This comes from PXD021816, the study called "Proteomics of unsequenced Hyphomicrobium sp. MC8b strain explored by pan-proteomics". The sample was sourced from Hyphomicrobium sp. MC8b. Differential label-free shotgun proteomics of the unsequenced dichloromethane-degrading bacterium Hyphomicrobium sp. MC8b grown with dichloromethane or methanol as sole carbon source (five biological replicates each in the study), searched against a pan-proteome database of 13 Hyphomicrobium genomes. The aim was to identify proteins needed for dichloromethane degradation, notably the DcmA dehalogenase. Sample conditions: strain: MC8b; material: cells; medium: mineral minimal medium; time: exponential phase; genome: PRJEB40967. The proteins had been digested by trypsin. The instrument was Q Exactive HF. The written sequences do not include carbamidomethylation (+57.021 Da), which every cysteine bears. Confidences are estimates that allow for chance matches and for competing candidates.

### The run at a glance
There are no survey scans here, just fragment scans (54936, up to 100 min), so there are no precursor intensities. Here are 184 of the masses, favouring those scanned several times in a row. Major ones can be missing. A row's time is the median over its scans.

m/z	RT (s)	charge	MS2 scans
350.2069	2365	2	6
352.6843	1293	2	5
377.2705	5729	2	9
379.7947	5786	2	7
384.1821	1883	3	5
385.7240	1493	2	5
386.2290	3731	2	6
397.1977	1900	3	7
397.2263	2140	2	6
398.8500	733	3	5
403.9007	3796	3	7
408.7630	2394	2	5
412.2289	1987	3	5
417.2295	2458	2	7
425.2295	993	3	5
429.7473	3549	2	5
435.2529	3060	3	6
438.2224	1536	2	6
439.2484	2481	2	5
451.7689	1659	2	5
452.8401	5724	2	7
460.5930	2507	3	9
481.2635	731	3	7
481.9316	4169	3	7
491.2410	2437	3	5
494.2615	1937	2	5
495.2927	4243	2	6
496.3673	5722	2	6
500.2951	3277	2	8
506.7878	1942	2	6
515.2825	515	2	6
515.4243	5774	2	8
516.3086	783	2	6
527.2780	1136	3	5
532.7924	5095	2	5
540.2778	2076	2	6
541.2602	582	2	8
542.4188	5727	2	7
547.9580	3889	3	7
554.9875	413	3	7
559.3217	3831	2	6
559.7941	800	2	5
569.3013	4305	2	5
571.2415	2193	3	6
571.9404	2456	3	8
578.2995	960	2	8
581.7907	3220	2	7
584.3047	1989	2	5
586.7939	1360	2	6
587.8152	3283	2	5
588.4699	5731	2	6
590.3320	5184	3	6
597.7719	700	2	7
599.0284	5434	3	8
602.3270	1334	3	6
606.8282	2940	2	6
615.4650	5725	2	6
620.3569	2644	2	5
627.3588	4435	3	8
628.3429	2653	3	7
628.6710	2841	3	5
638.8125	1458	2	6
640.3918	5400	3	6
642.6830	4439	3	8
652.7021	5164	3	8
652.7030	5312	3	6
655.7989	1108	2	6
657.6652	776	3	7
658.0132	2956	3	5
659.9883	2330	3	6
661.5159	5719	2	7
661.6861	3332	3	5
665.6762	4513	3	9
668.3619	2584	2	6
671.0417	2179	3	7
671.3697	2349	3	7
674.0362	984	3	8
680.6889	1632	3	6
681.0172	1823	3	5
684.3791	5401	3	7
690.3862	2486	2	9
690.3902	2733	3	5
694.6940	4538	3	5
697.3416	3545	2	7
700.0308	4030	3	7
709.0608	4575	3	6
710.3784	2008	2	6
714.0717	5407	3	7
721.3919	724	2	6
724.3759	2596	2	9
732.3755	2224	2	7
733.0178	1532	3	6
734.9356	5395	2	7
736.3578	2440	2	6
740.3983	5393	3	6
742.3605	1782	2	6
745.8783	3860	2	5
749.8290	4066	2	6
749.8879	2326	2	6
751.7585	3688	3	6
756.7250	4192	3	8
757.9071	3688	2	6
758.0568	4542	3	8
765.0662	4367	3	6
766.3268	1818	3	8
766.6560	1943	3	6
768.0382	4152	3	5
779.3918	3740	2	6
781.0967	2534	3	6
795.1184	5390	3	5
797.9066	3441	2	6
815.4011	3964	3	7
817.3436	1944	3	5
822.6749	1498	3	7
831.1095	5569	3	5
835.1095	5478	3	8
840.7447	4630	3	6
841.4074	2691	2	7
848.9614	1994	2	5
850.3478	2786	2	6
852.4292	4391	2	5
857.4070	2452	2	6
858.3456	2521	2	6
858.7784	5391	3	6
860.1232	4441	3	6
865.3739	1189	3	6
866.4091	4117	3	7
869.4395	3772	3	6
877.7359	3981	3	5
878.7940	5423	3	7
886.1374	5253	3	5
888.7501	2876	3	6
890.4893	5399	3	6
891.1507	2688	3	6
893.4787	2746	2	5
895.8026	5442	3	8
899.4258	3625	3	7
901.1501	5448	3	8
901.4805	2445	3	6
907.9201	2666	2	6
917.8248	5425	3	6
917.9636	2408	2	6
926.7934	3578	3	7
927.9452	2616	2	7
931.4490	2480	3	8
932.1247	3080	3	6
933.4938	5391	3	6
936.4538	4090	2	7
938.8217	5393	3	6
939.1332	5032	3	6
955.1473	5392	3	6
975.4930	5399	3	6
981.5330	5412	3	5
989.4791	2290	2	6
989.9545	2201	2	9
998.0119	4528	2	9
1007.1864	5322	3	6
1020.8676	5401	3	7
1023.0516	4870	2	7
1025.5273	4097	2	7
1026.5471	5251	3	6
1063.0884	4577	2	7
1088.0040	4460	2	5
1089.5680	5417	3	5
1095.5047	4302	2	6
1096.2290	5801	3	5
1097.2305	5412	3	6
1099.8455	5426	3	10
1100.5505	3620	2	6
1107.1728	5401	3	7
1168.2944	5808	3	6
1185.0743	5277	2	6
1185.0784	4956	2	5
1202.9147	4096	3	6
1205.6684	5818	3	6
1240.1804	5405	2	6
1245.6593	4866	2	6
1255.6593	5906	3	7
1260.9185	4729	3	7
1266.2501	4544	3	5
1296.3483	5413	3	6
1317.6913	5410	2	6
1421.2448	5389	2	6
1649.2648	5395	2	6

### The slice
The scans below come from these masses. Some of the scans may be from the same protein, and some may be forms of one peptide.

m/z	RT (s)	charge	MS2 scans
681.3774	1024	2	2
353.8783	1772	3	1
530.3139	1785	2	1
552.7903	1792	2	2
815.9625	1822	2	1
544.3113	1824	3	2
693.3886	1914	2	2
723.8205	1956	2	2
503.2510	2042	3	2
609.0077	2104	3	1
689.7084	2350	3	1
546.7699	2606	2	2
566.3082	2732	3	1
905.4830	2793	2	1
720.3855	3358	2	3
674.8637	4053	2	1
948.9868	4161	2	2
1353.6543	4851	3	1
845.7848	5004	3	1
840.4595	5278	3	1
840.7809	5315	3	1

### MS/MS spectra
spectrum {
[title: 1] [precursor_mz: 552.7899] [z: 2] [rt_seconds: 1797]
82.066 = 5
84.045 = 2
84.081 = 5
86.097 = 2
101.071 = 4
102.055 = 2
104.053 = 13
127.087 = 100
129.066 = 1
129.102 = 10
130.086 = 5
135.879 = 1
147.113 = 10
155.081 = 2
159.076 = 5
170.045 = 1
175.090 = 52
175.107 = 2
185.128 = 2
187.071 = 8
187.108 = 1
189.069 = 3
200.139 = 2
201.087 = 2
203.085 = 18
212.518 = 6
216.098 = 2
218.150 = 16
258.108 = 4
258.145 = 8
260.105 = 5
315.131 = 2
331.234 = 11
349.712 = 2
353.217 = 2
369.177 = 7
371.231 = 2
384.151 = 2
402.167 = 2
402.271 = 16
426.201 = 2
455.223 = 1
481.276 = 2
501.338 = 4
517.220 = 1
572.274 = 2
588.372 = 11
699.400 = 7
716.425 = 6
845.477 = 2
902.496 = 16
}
Proposed peptides: {"AMGEQAVALSK": 0.90}
Explained peaks: 84.045: immonium E-H2O | 84.081: immonium K-NH3 | 86.097: immonium L/I | 101.071: immonium Q | 102.055: immonium E | 104.053: immonium M | 129.102: y1-H2O | 130.086: y1-NH3 | 147.113: y1 | 175.090: a2 | 203.085: b2 | 260.105: b3 | 315.131: GEQ internal | 349.712: y7-H2O++ | 371.231: VALS internal | 588.372: y6 | 699.400: y7-NH3 | 716.425: y7 | 845.477: y8 | 902.496: y9

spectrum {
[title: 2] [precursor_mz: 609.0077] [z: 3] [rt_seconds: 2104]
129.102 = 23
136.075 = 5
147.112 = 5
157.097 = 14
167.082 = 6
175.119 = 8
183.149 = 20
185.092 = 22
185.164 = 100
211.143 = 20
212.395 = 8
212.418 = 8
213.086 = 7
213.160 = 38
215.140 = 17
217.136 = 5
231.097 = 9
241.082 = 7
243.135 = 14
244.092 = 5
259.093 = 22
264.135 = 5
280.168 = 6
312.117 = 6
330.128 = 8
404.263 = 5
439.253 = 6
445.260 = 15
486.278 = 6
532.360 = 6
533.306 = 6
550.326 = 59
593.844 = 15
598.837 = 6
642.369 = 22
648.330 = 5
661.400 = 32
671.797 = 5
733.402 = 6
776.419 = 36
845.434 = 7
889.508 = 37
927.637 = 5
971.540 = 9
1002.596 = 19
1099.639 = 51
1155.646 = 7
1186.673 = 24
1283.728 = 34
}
Proposed peptides: {"VLEEAPSPLLDEKTRK": 0.99}
Explained peaks: 129.102: y1-H2O | 147.112: y1 | 157.097: PS-CO internal | 167.082: PS-H2O internal | 183.149: PL-CO internal | 185.092: PS internal | 185.164: a2 | 211.143: PL internal | 213.160: b2 | 215.140: LE-CO internal | 231.097: EE-CO internal | 241.082: EE-H2O internal | 243.135: LE internal | 259.093: EE internal | 312.117: EEA-H2O internal | 330.128: EEA internal | 404.263: y3 | 439.253: PLLD internal | 445.260: y7++ | 532.360: y4 | 550.326: y9++ | 593.844: y10++ | 642.369: y11++ | 661.400: y5 | 733.402: y13-H2O++ | 776.419: y6 | 889.508: y7 | 1002.596: y8 | 1099.639: y9 | 1186.673: y10 | 1283.728: y11

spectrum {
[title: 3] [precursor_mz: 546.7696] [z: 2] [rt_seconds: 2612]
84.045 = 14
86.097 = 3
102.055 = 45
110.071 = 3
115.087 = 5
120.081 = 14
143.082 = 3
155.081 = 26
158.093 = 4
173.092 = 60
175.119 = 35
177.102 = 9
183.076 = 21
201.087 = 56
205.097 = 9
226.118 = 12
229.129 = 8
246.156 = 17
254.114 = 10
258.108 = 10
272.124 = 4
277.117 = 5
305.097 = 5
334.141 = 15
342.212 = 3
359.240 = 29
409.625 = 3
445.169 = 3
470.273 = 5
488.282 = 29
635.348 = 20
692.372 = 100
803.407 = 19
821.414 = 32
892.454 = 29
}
Proposed peptides: {"EAAEGFELAR": 0.99}
Explained peaks: 84.045: immonium E-H2O | 86.097: immonium L/I | 102.055: a1 | 115.087: AA-CO internal | 120.081: immonium F | 143.082: AA internal | 158.093: y1-NH3 | 173.092: a2 | 175.119: y1 | 177.102: GF-CO internal | 183.076: b2-H2O | 201.087: b2 | 205.097: GF internal | 229.129: y2-NH3 | 246.156: y2 | 254.114: b3-H2O | 258.108: AEG internal | 272.124: b3 | 277.117: FE internal | 334.141: EGF internal | 342.212: y3-NH3 | 359.240: y3 | 470.273: y4-H2O | 488.282: y4 | 635.348: y5 | 692.372: y6 | 803.407: y7-H2O | 821.414: y7 | 892.454: y8

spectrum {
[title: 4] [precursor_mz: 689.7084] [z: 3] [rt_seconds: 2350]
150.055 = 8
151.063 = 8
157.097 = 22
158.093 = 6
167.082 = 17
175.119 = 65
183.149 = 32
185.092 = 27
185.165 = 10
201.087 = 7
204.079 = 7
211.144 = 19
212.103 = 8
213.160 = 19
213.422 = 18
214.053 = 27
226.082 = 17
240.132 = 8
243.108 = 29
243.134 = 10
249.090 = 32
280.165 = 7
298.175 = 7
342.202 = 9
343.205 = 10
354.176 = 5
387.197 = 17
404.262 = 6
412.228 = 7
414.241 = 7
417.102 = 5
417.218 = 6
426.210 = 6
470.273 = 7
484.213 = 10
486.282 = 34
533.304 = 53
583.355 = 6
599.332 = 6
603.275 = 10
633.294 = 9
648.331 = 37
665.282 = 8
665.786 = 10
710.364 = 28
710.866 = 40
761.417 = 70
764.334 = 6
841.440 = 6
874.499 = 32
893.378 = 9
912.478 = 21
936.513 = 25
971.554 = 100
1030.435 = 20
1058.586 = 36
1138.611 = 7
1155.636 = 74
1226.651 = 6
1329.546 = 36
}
Proposed peptides: {"NQKVLEEAPSPLLDEKTR": 0.99}
Explained peaks: 157.097: PS-CO internal | 158.093: y1-NH3 | 167.082: PS-H2O internal | 175.119: y1 | 183.149: PL-CO internal | 185.092: PS internal | 185.165: VL-CO internal | 201.087: EA internal | 211.144: PL internal | 213.160: VL internal | 226.082: b2-NH3 | 243.108: b2 | 243.134: LE internal | 280.165: SPL-H2O internal | 298.175: SPL internal | 342.202: VLE internal | 343.205: a3 | 354.176: b3-NH3 | 404.262: y3 | 470.273: b4 | 486.282: y8++ | 533.304: y4 | 583.355: b5 | 648.331: y5 | 761.417: y6 | 841.440: b7 | 874.499: y7 | 912.478: b8 | 971.554: y8 | 1058.586: y9 | 1138.611: y10-NH3 | 1155.636: y10

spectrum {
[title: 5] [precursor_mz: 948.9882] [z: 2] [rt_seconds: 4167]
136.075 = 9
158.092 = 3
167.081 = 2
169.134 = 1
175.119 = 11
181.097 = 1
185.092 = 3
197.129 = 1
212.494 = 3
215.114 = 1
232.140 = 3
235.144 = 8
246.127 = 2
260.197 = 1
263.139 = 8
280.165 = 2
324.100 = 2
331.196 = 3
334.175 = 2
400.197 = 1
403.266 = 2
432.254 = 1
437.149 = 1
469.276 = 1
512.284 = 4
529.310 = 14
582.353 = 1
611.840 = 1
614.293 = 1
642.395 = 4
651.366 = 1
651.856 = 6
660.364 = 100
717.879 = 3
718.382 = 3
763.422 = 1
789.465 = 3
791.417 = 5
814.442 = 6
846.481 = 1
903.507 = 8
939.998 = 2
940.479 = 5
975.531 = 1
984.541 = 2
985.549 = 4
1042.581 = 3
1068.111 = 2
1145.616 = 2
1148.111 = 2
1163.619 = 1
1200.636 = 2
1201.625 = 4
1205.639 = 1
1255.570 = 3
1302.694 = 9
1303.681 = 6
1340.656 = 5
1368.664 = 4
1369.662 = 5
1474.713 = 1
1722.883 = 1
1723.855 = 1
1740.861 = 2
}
Proposed peptides: {"VYAEDP(ox)FRNFLPSIGR": 0.45, "another sequence or form": 0.55}
Explained peaks: 136.075: immonium Y | 158.092: y1-NH3 | 167.081: PS-H2O internal | 175.119: y1 | 185.092: PS internal | 215.114: y2-NH3 | 232.140: y2 | 235.144: a2 | 263.139: b2 | 334.175: b3 | 432.254: y4 | 512.284: y5-NH3 | 529.310: y5 | 642.395: y6 | 651.366: y11-H2O++ | 651.856: y11-NH3++ | 660.364: y11++ | 717.879: y12++ | 718.382: y12++ iso1 | 789.465: y7 | 791.417: P(ox)FRNFL internal | 903.507: y8 | 940.479: p-NH3++ | 1042.581: y9-NH3 | 1255.570: b10 | 1302.694: y11-NH3 | 1340.656: a11 | 1368.664: b11 | 1369.662: b11 iso1

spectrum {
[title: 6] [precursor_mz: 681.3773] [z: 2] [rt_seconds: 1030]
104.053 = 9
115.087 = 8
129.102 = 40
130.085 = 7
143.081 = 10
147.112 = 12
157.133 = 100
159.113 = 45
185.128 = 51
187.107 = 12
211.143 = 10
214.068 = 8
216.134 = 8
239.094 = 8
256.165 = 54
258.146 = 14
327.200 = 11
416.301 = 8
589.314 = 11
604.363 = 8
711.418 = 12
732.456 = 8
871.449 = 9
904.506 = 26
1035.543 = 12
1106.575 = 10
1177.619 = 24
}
Proposed peptides: {"AIAAMGDKIESKK": 0.99}
Explained peaks: 104.053: immonium M | 115.087: AA-CO internal | 129.102: y1-H2O | 130.085: y1-NH3 | 143.081: AA internal | 147.112: y1 | 157.133: a2 | 185.128: b2 | 216.134: SK internal | 256.165: b3 | 327.200: b4 | 589.314: y11++ | 604.363: y5 | 732.456: y6 | 904.506: y8 | 1035.543: y9 | 1106.575: y10 | 1177.619: y11

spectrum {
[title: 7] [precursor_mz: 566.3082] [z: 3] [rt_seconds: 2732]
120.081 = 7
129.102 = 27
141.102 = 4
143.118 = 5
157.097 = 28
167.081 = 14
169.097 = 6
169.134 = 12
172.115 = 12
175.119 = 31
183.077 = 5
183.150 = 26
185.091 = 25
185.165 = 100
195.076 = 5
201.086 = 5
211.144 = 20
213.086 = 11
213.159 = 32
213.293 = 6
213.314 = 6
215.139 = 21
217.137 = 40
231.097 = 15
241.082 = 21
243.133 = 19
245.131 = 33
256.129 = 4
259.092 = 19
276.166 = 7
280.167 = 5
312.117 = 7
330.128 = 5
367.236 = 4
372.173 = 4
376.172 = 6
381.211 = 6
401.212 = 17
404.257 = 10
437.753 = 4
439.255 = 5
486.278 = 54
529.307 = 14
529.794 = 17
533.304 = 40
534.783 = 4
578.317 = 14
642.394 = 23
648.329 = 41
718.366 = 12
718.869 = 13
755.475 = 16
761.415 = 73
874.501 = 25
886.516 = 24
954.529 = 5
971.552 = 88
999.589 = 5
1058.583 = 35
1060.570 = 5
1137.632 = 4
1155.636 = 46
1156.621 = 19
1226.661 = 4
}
Against scan 2, the neutral mass is about 128.10 Da lighter. Recurring here: that scan's b2. Shifted by that mass: scan 2's y3 to 276.166 (y2 here), y4 to 404.257 (y3 here), y5 to 533.304 (y4 here), y6 to 648.329 (y5 here), y7 to 761.415 (y6 here).
Proposed peptides: {"VLEEAPSPLLDEKTR": 0.99}
Explained peaks: 141.102: AP-CO internal | 157.097: PS-CO internal | 167.081: PS-H2O internal | 169.097: AP internal | 175.119: y1 | 183.077: EA-H2O internal | 183.150: PL-CO internal | 185.091: PS internal | 185.165: a2 | 201.086: EA internal | 211.144: PL internal | 213.159: b2 | 215.139: LE-CO internal | 231.097: EE-CO internal | 241.082: EE-H2O internal | 243.133: LE internal | 256.129: APS internal | 259.092: EE internal | 276.166: y2 | 312.117: EEA-H2O internal | 330.128: EEA internal | 372.173: LEE internal | 381.211: y6++ | 404.257: y3 | 437.753: y7++ | 439.255: PLLD internal | 486.278: y8++ | 529.794: y9++ | 533.304: y4 | 578.317: y10++ | 648.329: y5 | 761.415: y6 | 874.501: y7 | 954.529: y8-NH3 | 971.552: y8 | 1058.583: y9 | 1137.632: y10-H2O | 1155.636: y10 | 1226.661: y11

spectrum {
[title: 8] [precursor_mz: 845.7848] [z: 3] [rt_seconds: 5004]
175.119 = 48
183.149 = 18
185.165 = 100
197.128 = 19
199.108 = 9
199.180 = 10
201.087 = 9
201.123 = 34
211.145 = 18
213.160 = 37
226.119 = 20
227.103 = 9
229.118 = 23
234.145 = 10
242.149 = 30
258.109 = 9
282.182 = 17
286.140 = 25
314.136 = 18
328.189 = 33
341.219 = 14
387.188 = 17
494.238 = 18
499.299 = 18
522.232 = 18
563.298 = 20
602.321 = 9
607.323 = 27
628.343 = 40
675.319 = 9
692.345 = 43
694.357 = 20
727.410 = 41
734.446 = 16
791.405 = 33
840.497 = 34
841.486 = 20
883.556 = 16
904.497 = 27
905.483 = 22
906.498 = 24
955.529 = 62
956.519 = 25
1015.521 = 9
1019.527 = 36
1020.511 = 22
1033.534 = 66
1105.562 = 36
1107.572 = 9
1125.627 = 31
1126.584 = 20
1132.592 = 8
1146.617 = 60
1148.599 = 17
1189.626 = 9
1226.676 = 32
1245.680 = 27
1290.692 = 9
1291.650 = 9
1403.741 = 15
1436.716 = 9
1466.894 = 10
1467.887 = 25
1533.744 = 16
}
Proposed peptides: {"LQVEHPVTELVTGIDLVEQM(ox)IR": 0.99}
Explained peaks: 175.119: y1 | 242.149: b2 | 286.140: GID internal | 328.189: DLV internal | 341.219: b3 | 387.188: TGID internal | 494.238: QVEH internal | 499.299: y4-CH4SO | 563.298: y4 | 607.323: b5 | 628.343: y5-CH4SO | 675.319: y5-NH3 | 692.345: y5 | 727.410: y6-CH4SO | 791.405: y6 | 840.497: y7-CH4SO | 904.497: b8 | 956.519: y17-NH3++ | 1015.521: b9-H2O | 1019.527: y8 | 1033.534: b9 | 1125.627: y10-CH4SO | 1132.592: y9 | 1146.617: b10 | 1189.626: y10 | 1226.676: y11-CH4SO | 1245.680: b11 | 1290.692: y11 | 1403.741: b13

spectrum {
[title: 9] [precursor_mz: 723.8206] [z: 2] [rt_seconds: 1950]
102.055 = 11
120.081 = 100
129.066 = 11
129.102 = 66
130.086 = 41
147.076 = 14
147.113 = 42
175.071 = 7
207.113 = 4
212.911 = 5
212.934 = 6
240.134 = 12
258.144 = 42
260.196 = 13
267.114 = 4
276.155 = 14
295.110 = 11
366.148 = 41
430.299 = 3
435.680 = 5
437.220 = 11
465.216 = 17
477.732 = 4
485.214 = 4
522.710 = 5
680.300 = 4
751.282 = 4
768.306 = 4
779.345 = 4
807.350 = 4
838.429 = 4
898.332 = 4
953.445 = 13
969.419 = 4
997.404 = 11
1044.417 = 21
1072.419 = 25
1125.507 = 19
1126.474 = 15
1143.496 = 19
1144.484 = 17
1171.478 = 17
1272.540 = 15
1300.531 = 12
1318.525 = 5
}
Proposed peptides: {"SSFGDDRCFVEK": 0.99}
Explained peaks: 102.055: immonium E | 120.081: immonium F | 129.102: y1-H2O | 130.086: y1-NH3 | 147.076: a2 | 147.113: y1 | 175.071: b2 | 258.144: y2-H2O | 276.155: y2 | 680.300: y11++ | 838.429: y6 | 953.445: y7 | 1044.417: a9 | 1072.419: b9 | 1125.507: y9 | 1143.496: a10 | 1171.478: b10 | 1300.531: b11

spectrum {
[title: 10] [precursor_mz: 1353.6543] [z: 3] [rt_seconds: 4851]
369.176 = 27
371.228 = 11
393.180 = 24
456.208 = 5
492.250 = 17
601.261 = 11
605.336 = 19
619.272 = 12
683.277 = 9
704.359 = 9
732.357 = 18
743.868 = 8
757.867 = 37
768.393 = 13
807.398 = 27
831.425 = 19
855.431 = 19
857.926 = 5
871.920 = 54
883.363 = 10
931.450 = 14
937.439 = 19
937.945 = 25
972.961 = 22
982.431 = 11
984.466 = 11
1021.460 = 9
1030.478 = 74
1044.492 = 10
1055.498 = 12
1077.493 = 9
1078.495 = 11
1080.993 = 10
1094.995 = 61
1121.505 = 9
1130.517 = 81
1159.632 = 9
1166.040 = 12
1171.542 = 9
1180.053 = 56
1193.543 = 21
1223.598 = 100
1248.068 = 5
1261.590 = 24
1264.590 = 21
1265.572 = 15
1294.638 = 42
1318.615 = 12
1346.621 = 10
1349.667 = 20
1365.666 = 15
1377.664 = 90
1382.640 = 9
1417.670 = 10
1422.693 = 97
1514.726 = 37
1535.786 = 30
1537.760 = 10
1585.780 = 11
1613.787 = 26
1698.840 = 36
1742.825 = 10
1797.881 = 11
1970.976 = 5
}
Proposed peptides: {"TVAVYSDADRDALHVDMADEAVHIGPAPAAQSYLLMDK picked at isotope +3": 0.45, "TVAVYSDADRDALHVDMADEAVHIGPAPAAQ(deam)SYLLMDK picked at isotope +2": 0.15, "another sequence or form": 0.40}
The 1 Da shift has two readings: isotope or deamidation.
Explained peaks, assuming the first: 371.228: b4 | 393.180: y3 | 757.867: b14++ | 807.398: b8 | 1193.543: b11 | 1264.590: b12 | 1349.667: a13 | 1377.664: b13 | 1514.726: b14 | 1613.787: b15

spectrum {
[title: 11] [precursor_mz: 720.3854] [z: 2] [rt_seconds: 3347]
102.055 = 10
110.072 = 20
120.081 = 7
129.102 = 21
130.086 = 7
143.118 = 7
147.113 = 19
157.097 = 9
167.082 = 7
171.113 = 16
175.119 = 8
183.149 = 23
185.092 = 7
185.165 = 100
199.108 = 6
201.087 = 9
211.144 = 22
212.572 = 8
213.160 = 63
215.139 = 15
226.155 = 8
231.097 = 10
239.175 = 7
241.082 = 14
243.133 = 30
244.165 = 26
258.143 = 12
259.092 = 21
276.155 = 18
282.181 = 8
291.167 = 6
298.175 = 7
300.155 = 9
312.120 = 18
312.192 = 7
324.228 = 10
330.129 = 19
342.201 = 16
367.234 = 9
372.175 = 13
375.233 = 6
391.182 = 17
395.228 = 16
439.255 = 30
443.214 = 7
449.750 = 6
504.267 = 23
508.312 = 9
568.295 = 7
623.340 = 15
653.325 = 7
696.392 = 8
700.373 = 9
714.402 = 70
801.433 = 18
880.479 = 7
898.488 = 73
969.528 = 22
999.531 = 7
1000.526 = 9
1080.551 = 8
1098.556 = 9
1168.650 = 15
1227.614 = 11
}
Against scan 7, this peptide measures about 257.15 Da lighter. The peaks in common include scan 7's b2. Moved by the same mass: scan 7's y3 to 147.113 (y1 here), y4 to 276.155 (y2 here), y5 to 391.182 (y3 here), y6 to 504.267 (y4 here), y8 to 714.402 (y6 here).
Proposed peptides: {"VLEEAPSPLLDEK": 0.99}
Explained peaks: 102.055: immonium E | 129.102: y1-H2O | 130.086: y1-NH3 | 147.113: y1 | 157.097: PS-CO internal | 167.082: PS-H2O internal | 183.149: PL-CO internal | 185.092: PS internal | 185.165: a2 | 201.087: EA internal | 211.144: PL internal | 213.160: b2 | 215.139: LE-CO internal | 231.097: EE-CO internal | 241.082: EE-H2O internal | 243.133: LE internal | 258.143: y2-H2O | 259.092: EE internal | 276.155: y2 | 298.175: SPL internal | 312.120: EEA-H2O internal | 324.228: PLL internal | 330.129: EEA internal | 342.201: b3 | 372.175: LEE internal | 391.182: y3 | 395.228: PSPL internal | 439.255: PLLD internal | 443.214: LEEA internal | 449.750: y8++ | 504.267: y4 | 508.312: PSPLL internal | 568.295: PLLDE internal | 623.340: PSPLLD internal | 696.392: y6-H2O | 714.402: y6 | 801.433: y7 | 880.479: y8-H2O | 898.488: y8 | 969.528: y9 | 1080.551: y10-H2O | 1098.556: y10 | 1227.614: y11

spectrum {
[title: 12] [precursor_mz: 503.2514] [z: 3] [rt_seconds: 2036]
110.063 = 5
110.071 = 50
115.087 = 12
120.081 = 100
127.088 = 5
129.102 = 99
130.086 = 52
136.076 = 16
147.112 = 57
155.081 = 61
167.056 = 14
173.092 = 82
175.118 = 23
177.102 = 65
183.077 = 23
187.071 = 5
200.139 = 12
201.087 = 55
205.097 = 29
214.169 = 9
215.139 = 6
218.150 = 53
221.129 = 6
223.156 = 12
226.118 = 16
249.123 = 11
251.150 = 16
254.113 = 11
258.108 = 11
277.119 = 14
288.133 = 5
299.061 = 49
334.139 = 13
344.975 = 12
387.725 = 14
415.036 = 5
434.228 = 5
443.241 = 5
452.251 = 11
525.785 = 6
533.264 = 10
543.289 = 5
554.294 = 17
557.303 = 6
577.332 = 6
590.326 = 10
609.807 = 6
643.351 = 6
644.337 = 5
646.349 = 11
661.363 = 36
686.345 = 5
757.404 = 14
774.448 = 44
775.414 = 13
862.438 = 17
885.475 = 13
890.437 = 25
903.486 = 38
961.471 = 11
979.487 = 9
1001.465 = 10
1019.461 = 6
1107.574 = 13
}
Against scan 3, this peptide measures about 415.21 Da heavier. The peaks in common include that scan's b2. Shifted by that mass: scan 3's y1 to 590.326 (y5 here), y2 to 661.363 (y6 here), y3 to 774.448 (y7 here), y4 to 903.486 (y8 here), y6 to 1107.574 (y10 here).
Proposed peptides: {"EAAEGFELARSEAK": 0.99}
Explained peaks: 120.081: immonium F | 129.102: y1-H2O | 130.086: y1-NH3 | 147.112: y1 | 173.092: a2 | 177.102: GF-CO internal | 183.077: b2-H2O | 187.071: EG internal | 200.139: y2-H2O | 201.087: b2 | 205.097: GF internal | 218.150: y2 | 249.123: FE-CO internal | 254.113: b3-H2O | 258.108: AEG internal | 277.119: FE internal | 334.139: EGF internal | 387.725: y7++ | 434.228: y4 | 443.241: y8-H2O++ | 452.251: y8++ | 525.785: y9++ | 554.294: y10++ | 590.326: y5 | 609.807: y11-H2O++ | 643.351: y6-H2O | 644.337: y6-NH3 | 661.363: y6 | 774.448: y7 | 885.475: y8-H2O | 903.486: y8 | 1107.574: y10

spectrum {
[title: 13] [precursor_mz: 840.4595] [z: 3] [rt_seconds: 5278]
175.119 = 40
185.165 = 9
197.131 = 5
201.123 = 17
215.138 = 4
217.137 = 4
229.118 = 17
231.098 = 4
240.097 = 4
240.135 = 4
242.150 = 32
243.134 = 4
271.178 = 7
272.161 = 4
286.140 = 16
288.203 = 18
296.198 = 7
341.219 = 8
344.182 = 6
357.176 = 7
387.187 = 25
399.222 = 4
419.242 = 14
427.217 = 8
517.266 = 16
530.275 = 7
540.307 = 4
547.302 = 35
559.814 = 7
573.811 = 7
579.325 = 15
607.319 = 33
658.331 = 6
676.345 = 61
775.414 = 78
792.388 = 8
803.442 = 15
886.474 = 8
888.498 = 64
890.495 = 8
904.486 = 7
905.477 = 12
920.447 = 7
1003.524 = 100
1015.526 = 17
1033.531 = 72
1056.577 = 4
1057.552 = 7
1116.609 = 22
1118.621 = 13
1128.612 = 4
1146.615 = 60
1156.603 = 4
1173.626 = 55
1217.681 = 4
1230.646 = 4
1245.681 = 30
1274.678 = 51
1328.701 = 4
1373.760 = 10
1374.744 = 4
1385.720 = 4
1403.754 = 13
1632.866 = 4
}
Against scan 8, this peptide measures about 15.98 Da lighter. Recurring here: scan 8's b3, b5, b8, b9, b10, b11, b13 and y1. Moved by the same mass: that scan's y6 to 775.414, y9 to 1116.609, y10 to 1173.626.
Proposed peptides: {"LQVEHPVTELVTGIDLVEQMIR": 0.99}
Explained peaks: 175.119: y1 | 197.131: PV internal | 201.123: VT internal | 215.138: EL-CO internal | 229.118: VE internal | 231.098: TE internal | 242.150: b2 | 243.134: EL internal | 271.178: y2-NH3 | 272.161: TGI internal | 286.140: GID internal | 288.203: y2 | 341.219: b3 | 344.182: TEL internal | 357.176: QVE internal | 387.187: TGID internal | 399.222: GIDL internal | 419.242: y3 | 427.217: PVTE internal | 517.266: b9++ | 530.275: y4-NH3 | 547.302: y4 | 573.811: b10++ | 579.325: a5 | 607.319: b5 | 658.331: y5-H2O | 676.345: y5 | 775.414: y6 | 803.442: b7 | 886.474: b8-H2O | 888.498: y7 | 904.486: b8 | 1003.524: y8 | 1015.526: b9-H2O | 1033.531: b9 | 1116.609: y9 | 1118.621: a10 | 1128.612: b10-H2O | 1146.615: b10 | 1156.603: y10-NH3 | 1173.626: y10 | 1217.681: a11 | 1245.681: b11 | 1274.678: y11 | 1403.754: b13

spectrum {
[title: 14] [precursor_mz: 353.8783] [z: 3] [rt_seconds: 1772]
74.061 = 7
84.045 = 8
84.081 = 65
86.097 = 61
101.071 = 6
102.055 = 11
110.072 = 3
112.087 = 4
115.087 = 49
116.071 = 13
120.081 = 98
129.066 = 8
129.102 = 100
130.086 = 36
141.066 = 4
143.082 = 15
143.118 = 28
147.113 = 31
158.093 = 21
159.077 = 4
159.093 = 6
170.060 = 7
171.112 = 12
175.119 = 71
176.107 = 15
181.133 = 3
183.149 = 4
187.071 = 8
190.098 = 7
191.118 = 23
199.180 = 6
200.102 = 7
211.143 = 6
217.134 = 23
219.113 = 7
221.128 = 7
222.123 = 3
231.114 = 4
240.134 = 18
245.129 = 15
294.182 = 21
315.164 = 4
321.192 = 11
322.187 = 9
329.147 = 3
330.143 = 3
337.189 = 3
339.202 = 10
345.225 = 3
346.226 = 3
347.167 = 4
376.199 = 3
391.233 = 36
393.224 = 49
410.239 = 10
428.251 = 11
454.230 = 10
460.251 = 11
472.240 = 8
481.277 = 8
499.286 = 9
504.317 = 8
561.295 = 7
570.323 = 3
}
Proposed peptides: {"VAAGEKLPFK": 0.95}
Explained peaks: 74.061: y1++ | 84.045: immonium E-H2O | 84.081: immonium K-NH3 | 86.097: immonium L/I | 102.055: immonium E | 120.081: immonium F | 129.102: y1-H2O | 130.086: y1-NH3 | 143.118: a2 | 147.113: y1 | 171.112: b2 | 200.102: AAG internal | 294.182: y2 | 315.164: GEK internal | 329.147: AAGE internal | 391.233: y3 | 428.251: GEKL internal | 504.317: y4

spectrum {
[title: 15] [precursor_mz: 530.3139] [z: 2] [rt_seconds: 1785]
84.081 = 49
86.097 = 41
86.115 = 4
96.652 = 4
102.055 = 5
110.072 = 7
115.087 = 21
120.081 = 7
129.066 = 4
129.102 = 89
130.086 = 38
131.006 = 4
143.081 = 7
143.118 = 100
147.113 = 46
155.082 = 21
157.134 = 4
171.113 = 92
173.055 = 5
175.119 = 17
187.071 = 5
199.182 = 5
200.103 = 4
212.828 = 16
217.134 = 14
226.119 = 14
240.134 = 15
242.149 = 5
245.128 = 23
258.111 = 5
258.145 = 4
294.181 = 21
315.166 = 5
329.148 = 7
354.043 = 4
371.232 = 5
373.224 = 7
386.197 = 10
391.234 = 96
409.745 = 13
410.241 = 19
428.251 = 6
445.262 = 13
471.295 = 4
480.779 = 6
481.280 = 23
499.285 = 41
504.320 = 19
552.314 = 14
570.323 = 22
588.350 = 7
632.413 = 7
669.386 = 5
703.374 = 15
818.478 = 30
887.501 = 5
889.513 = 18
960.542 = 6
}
The same neutral mass as scan 14, in a different charge state and at about the same time. The peaks in common include scan 14's b2, y1, y2, y3 and y4.
Proposed peptides: {"VAAGEKLPFK": 0.99}
Explained peaks: 84.081: immonium K-NH3 | 86.097: immonium L/I | 102.055: immonium E | 115.087: AA-CO internal | 120.081: immonium F | 129.066: AG internal | 129.102: y1-H2O | 130.086: y1-NH3 | 143.081: AA internal | 143.118: a2 | 147.113: y1 | 171.113: b2 | 187.071: GE internal | 200.103: AAG internal | 217.134: PF-CO internal | 240.134: EK-H2O internal | 242.149: b3 | 245.128: PF internal | 258.145: EK internal | 294.181: y2 | 315.166: GEK internal | 329.148: AAGE internal | 371.232: EKL internal | 373.224: y3-H2O | 391.234: y3 | 409.745: y7++ | 428.251: GEKL internal | 445.262: y8++ | 480.779: y9++ | 504.320: y4 | 632.413: y5 | 669.386: b7 | 818.478: y7 | 889.513: y8 | 960.542: y9

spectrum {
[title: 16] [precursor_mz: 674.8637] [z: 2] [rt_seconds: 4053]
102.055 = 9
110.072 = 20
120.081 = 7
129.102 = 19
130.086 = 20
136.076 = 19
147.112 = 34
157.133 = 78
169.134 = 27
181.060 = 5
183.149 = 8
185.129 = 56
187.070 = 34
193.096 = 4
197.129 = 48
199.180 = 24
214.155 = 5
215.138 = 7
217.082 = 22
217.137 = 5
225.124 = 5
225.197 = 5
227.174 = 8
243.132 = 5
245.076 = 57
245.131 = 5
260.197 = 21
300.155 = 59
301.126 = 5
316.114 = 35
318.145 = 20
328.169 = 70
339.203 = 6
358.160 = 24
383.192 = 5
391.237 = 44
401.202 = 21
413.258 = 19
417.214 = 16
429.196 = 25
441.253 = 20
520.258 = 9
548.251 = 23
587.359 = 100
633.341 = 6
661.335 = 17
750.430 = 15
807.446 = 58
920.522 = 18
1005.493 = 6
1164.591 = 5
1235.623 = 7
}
Proposed peptides: {"IAN(deam)EIGYPVMIK": 0.99}
Explained peaks: 102.055: immonium E | 129.102: y1-H2O | 130.086: y1-NH3 | 136.076: immonium Y | 147.112: y1 | 157.133: a2 | 169.134: PV-CO internal | 185.129: b2 | 187.070: AN(deam) internal | 197.129: PV internal | 215.138: EI-CO internal | 217.082: N(deam)E-CO internal | 217.137: MI-CO internal | 225.124: EI-H2O internal | 243.132: EI internal | 245.076: N(deam)E internal | 245.131: MI internal | 260.197: y2 | 300.155: b3 | 316.114: AN(deam)E internal | 318.145: GYP internal | 328.169: PVM internal | 358.160: N(deam)EI internal | 391.237: y3 | 401.202: a4 | 417.214: GYPV internal | 429.196: b4 | 441.253: PVMI internal | 587.359: y5 | 750.430: y6 | 807.446: y7 | 920.522: y8 | 1164.591: y10 | 1235.623: y11

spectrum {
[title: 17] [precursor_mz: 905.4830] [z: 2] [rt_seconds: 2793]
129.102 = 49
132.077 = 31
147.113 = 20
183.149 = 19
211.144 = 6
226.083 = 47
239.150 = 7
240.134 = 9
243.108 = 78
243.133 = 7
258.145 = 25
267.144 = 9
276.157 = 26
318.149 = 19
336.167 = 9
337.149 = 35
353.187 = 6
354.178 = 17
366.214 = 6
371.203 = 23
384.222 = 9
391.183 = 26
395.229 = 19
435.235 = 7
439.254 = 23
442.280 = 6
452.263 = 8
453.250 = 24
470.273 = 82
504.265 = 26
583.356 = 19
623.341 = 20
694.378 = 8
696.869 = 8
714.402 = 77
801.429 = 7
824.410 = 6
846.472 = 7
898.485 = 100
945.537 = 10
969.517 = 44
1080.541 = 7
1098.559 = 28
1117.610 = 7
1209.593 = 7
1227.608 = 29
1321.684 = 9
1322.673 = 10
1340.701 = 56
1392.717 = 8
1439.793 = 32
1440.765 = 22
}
Relative to scan 4, the neutral mass is about 257.15 Da lighter. The peaks in common include that scan's b2, b4 and b5. Moved by the same mass: that scan's y3 to 147.113 (y1 here), y4 to 276.157 (y2 here), y5 to 391.183 (y3 here), y6 to 504.265 (y4 here), y8 to 714.402 (y6 here).
Proposed peptides: {"NQKVLEEAPSPLLDEK": 0.99}
Explained peaks: 129.102: y1-H2O | 147.113: y1 | 183.149: PL-CO internal | 211.144: PL internal | 226.083: b2-NH3 | 243.108: b2 | 243.133: LE internal | 258.145: y2-H2O | 276.157: y2 | 353.187: b3-H2O | 354.178: b3-NH3 | 371.203: b3 | 391.183: y3 | 395.229: PSPL internal | 439.254: PLLD internal | 452.263: b4-H2O | 453.250: b4-NH3 | 470.273: b4 | 504.265: y4 | 583.356: b5 | 623.341: PSPLLD internal | 694.378: b6-H2O | 714.402: y6 | 801.429: y7 | 824.410: b7-NH3 | 898.485: y8 | 969.517: y9 | 1080.541: y10-H2O | 1098.559: y10 | 1209.593: y11-H2O | 1227.608: y11 | 1322.673: y12-H2O | 1340.701: y12

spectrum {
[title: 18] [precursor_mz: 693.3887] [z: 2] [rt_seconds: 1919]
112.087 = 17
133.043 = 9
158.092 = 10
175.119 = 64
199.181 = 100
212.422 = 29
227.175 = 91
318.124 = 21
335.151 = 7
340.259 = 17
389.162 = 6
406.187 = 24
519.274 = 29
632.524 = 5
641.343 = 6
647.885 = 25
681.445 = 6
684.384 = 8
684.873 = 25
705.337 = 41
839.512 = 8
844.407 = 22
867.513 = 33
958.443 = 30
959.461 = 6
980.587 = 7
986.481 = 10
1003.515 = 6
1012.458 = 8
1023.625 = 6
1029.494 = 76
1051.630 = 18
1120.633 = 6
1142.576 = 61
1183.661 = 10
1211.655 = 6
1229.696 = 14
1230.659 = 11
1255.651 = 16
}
Proposed peptides: {"ILIANRGEIACR": 0.99}
Explained peaks: 112.087: immonium R-NH3 | 133.043: immonium C(cam) | 158.092: y1-NH3 | 175.119: y1 | 199.181: a2 | 227.175: b2 | 318.124: y2-NH3 | 335.151: y2 | 340.259: b3 | 389.162: y3-NH3 | 406.187: y3 | 519.274: y4 | 681.445: b6 | 684.384: p-H2O++ | 684.873: p-NH3++ | 705.337: y6 | 839.512: a8 | 844.407: y7-NH3 | 867.513: b8 | 958.443: y8-NH3 | 980.587: b9 | 1029.494: y9-NH3 | 1051.630: b10 | 1142.576: y10-NH3 | 1183.661: a11 | 1211.655: b11 | 1255.651: y11-NH3

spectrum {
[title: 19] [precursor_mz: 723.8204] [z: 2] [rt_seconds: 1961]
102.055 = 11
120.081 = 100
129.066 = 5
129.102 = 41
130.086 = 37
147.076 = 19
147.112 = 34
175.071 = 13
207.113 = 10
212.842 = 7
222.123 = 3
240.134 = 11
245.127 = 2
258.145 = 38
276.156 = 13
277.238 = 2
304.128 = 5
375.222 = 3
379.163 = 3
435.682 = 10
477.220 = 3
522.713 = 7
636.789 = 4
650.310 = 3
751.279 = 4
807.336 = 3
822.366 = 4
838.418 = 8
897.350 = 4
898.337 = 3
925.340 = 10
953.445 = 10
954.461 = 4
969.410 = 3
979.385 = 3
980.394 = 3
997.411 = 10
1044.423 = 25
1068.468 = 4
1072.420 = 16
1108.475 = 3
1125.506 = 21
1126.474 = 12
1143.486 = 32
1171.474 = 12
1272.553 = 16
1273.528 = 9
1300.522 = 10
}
The same precursor as scan 9 and at about the same time. The peaks in common include scan 9's b9, b10, b11, y1, y2, y6, y7 and y9.
Proposed peptides: {"SSFGDDRCFVEK": 0.99}
Explained peaks: 102.055: immonium E | 120.081: immonium F | 129.102: y1-H2O | 130.086: y1-NH3 | 147.076: a2 | 147.112: y1 | 175.071: b2 | 258.145: y2-H2O | 276.156: y2 | 304.128: b3-H2O | 375.222: y3 | 379.163: b4 | 477.220: y7++ | 636.789: y10++ | 838.418: y6 | 897.350: a8 | 925.340: b8 | 953.445: y7 | 1068.468: y8 | 1072.420: b9 | 1108.475: y9-NH3 | 1125.506: y9 | 1143.486: a10 | 1171.474: b10 | 1272.553: y10 | 1300.522: b11

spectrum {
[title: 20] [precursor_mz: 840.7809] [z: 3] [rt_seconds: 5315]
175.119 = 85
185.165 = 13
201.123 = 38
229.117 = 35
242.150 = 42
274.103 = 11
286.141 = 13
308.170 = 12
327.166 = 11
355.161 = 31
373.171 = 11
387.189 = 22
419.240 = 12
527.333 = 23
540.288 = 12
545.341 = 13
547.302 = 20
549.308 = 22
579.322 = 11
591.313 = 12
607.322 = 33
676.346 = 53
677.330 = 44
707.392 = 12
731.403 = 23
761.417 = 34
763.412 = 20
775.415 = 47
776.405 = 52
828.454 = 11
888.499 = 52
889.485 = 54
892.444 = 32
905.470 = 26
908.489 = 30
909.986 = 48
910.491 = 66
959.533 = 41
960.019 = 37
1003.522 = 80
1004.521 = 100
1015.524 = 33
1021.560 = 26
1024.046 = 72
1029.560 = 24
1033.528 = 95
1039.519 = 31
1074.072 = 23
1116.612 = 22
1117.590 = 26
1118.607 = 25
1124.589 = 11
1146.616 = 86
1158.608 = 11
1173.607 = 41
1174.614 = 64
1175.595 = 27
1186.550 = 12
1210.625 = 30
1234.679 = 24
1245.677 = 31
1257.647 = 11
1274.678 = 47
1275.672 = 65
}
Proposed peptides: {"LQVEHPVTELVTGIDLVEQMIR picked at isotope +1": 0.20, "LQVEHPVTELVTGIDLVEQ(deam)MIR": 0.05, "another sequence or form": 0.75}
The 1 Da shift has two readings: isotope or deamidation.
Explained peaks, assuming the first: 175.119: y1 | 242.150: b2 | 286.141: GID internal | 387.189: TGID internal | 419.240: y3 | 547.302: y4 | 579.322: a5 | 607.322: b5 | 676.346: y5 | 775.415: y6 | 888.499: y7 | 908.489: y16++ | 1003.522: y8 | 1004.521: y8 iso1 | 1015.524: b9-H2O | 1033.528: b9 | 1116.612: y9 | 1146.616: b10 | 1245.677: b11 | 1257.647: y11-NH3 | 1274.678: y11 | 1275.672: y11 iso1

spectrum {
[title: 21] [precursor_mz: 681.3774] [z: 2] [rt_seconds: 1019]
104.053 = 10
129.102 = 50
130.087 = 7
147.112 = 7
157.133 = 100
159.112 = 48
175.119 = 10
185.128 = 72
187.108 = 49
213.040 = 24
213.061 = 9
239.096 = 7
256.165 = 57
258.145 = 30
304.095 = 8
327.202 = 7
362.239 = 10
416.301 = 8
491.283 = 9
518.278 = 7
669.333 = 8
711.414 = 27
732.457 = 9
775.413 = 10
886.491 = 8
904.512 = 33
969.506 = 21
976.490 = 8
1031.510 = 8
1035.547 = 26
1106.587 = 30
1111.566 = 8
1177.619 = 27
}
The same precursor as scan 6 and at about the same time. Recurring here: scan 6's b3, b4, y1, y6, y8, y9, y10 and y11.
Proposed peptides: {"AIAAMGDKIESKK": 0.99}
Explained peaks: 104.053: immonium M | 129.102: y1-H2O | 130.087: y1-NH3 | 147.112: y1 | 157.133: a2 | 185.128: b2 | 256.165: b3 | 304.095: MGD internal | 327.202: b4 | 362.239: y3 | 491.283: y4 | 518.278: y9++ | 732.457: y6 | 886.491: y8-H2O | 904.512: y8 | 1035.547: y9 | 1106.587: y10 | 1177.619: y11

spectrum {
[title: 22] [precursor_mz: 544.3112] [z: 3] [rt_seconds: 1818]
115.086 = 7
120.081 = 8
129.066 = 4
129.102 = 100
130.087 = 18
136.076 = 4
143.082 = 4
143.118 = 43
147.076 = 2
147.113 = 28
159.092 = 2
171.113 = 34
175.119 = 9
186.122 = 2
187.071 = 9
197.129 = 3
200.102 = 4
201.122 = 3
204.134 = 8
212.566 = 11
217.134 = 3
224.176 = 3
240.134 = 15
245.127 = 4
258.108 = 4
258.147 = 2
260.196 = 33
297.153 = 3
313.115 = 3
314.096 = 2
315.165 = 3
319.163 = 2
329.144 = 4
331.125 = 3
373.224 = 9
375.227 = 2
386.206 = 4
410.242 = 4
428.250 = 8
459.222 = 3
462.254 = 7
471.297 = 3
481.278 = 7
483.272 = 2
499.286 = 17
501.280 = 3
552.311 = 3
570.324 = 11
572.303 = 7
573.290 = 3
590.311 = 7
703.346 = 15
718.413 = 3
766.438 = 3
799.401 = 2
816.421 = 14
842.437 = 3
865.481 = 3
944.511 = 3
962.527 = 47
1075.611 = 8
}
Compared with scan 15, the neutral mass is about 571.30 Da heavier. Recurring here: that scan's b2 and y1. Moved by the same mass: scan 15's y2 to 865.481 (y7 here), y3 to 962.527 (y8 here), y4 to 1075.611 (y9 here).
Proposed peptides: {"VAAGEKLPFKQSDIK": 0.99}
Explained peaks: 115.086: AA-CO internal | 120.081: immonium F | 129.066: AG internal | 129.102: y1-H2O | 130.087: y1-NH3 | 143.082: AA internal | 143.118: a2 | 147.113: y1 | 171.113: b2 | 187.071: GE internal | 200.102: AAG internal | 217.134: PF-CO internal | 245.127: PF internal | 258.108: AGE internal | 260.196: y2 | 297.153: GEK-H2O internal | 313.115: QSD-H2O internal | 315.165: GEK internal | 329.144: AAGE internal | 331.125: QSD internal | 373.224: PFK internal | 375.227: y3 | 428.250: GEKL internal | 459.222: KQSD internal | 462.254: y4 | 501.280: PFKQ internal | 572.303: y5-H2O | 573.290: y5-NH3 | 590.311: y5 | 718.413: y6 | 766.438: b8 | 865.481: y7 | 944.511: y8-H2O | 962.527: y8 | 1075.611: y9

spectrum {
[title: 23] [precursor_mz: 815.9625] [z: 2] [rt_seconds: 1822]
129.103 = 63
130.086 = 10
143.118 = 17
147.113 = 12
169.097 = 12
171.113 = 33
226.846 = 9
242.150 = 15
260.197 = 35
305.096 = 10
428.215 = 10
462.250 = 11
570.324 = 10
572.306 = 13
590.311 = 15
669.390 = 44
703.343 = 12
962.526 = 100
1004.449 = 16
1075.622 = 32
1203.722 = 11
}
The same neutral mass as scan 22, in a different charge state and at about the same time. The peaks in common include that scan's b2, y1, y2, y4, y5, y8 and y9.
Proposed peptides: {"VAAGEKLPFKQSDIK": 0.99}
Explained peaks: 129.103: y1-H2O | 130.086: y1-NH3 | 143.118: a2 | 147.113: y1 | 171.113: b2 | 242.150: b3 | 260.197: y2 | 428.215: b5 | 462.250: y4 | 572.306: y5-H2O | 590.311: y5 | 669.390: b7 | 703.343: PFKQSD internal | 962.526: y8 | 1075.622: y9 | 1203.722: y10

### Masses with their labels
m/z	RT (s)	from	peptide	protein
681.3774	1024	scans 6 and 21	AIAAMGDKIESKK	propionyl-CoA carboxylase (A0A1I7N249)
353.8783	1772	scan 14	VAAGEKLPFK	propionyl-CoA carboxylase (A0A1I7N249)
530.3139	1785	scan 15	VAAGEKLPFK	propionyl-CoA carboxylase (A0A1I7N249)
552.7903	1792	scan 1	AMGEQAVALSK	propionyl-CoA carboxylase (A0A1I7N249)
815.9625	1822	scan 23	VAAGEKLPFKQSDIK	propionyl-CoA carboxylase (A0A1I7N249)
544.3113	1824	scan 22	VAAGEKLPFKQSDIK	propionyl-CoA carboxylase (A0A1I7N249)
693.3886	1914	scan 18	ILIANRGEIACR	propionyl-CoA carboxylase (A0A1I7N249)
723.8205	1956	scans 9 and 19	SSFGDDRCFVEK	propionyl-CoA carboxylase (A0A1I7N249)
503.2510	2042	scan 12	EAAEGFELARSEAK	propionyl-CoA carboxylase (A0A1I7N249)
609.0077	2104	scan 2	VLEEAPSPLLDEKTRK	propionyl-CoA carboxylase (A0A1I7N249)
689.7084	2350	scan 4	NQKVLEEAPSPLLDEKTR	propionyl-CoA carboxylase (A0A1I7N249)
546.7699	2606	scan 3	EAAEGFELAR	propionyl-CoA carboxylase (A0A1I7N249)
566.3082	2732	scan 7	VLEEAPSPLLDEKTR	propionyl-CoA carboxylase (A0A1I7N249)
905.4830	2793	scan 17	NQKVLEEAPSPLLDEK	propionyl-CoA carboxylase (A0A1I7N249)
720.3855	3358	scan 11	VLEEAPSPLLDEK	propionyl-CoA carboxylase (A0A1I7N249)
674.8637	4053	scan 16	IAN(deam)EIGYPVMIK	propionyl-CoA carboxylase (A0A1I7N249) (or a close relative)
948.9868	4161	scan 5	VYAEDP(ox)FRNFLPSIGR (only a guess)	propionyl-CoA carboxylase (A0A1I7N249), if the peptide is right
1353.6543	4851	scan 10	TVAVYSDADRDALHVDMADEAVHIGPAPAAQSYLLMDK picked at isotope +3 (only a guess)	a variant or close relative of propionyl-CoA carboxylase (A0A1I7N249), if the peptide is right
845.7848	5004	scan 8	LQVEHPVTELVTGIDLVEQM(ox)IR	a variant or close relative of propionyl-CoA carboxylase (A0A1I7N249)
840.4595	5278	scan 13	LQVEHPVTELVTGIDLVEQMIR	a variant or close relative of propionyl-CoA carboxylase (A0A1I7N249)
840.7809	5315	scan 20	LQVEHPVTELVTGIDLVEQMIR picked at isotope +1 (only a guess)	a variant or close relative of propionyl-CoA carboxylase (A0A1I7N249), if the peptide is right

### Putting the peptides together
- Scans 1, 2, 3, 4, 6, 7, 8, 9, 11, 12, 13, 14, 15, 16, 17, 18, 19, 21, 22 and 23: 15 peptides of propionyl-CoA carboxylase (SAMN04488557_1054, A0A1I7N249, Hyphomicrobium facile) or of its close relatives. Scans 5, 10 and 20 may belong here too.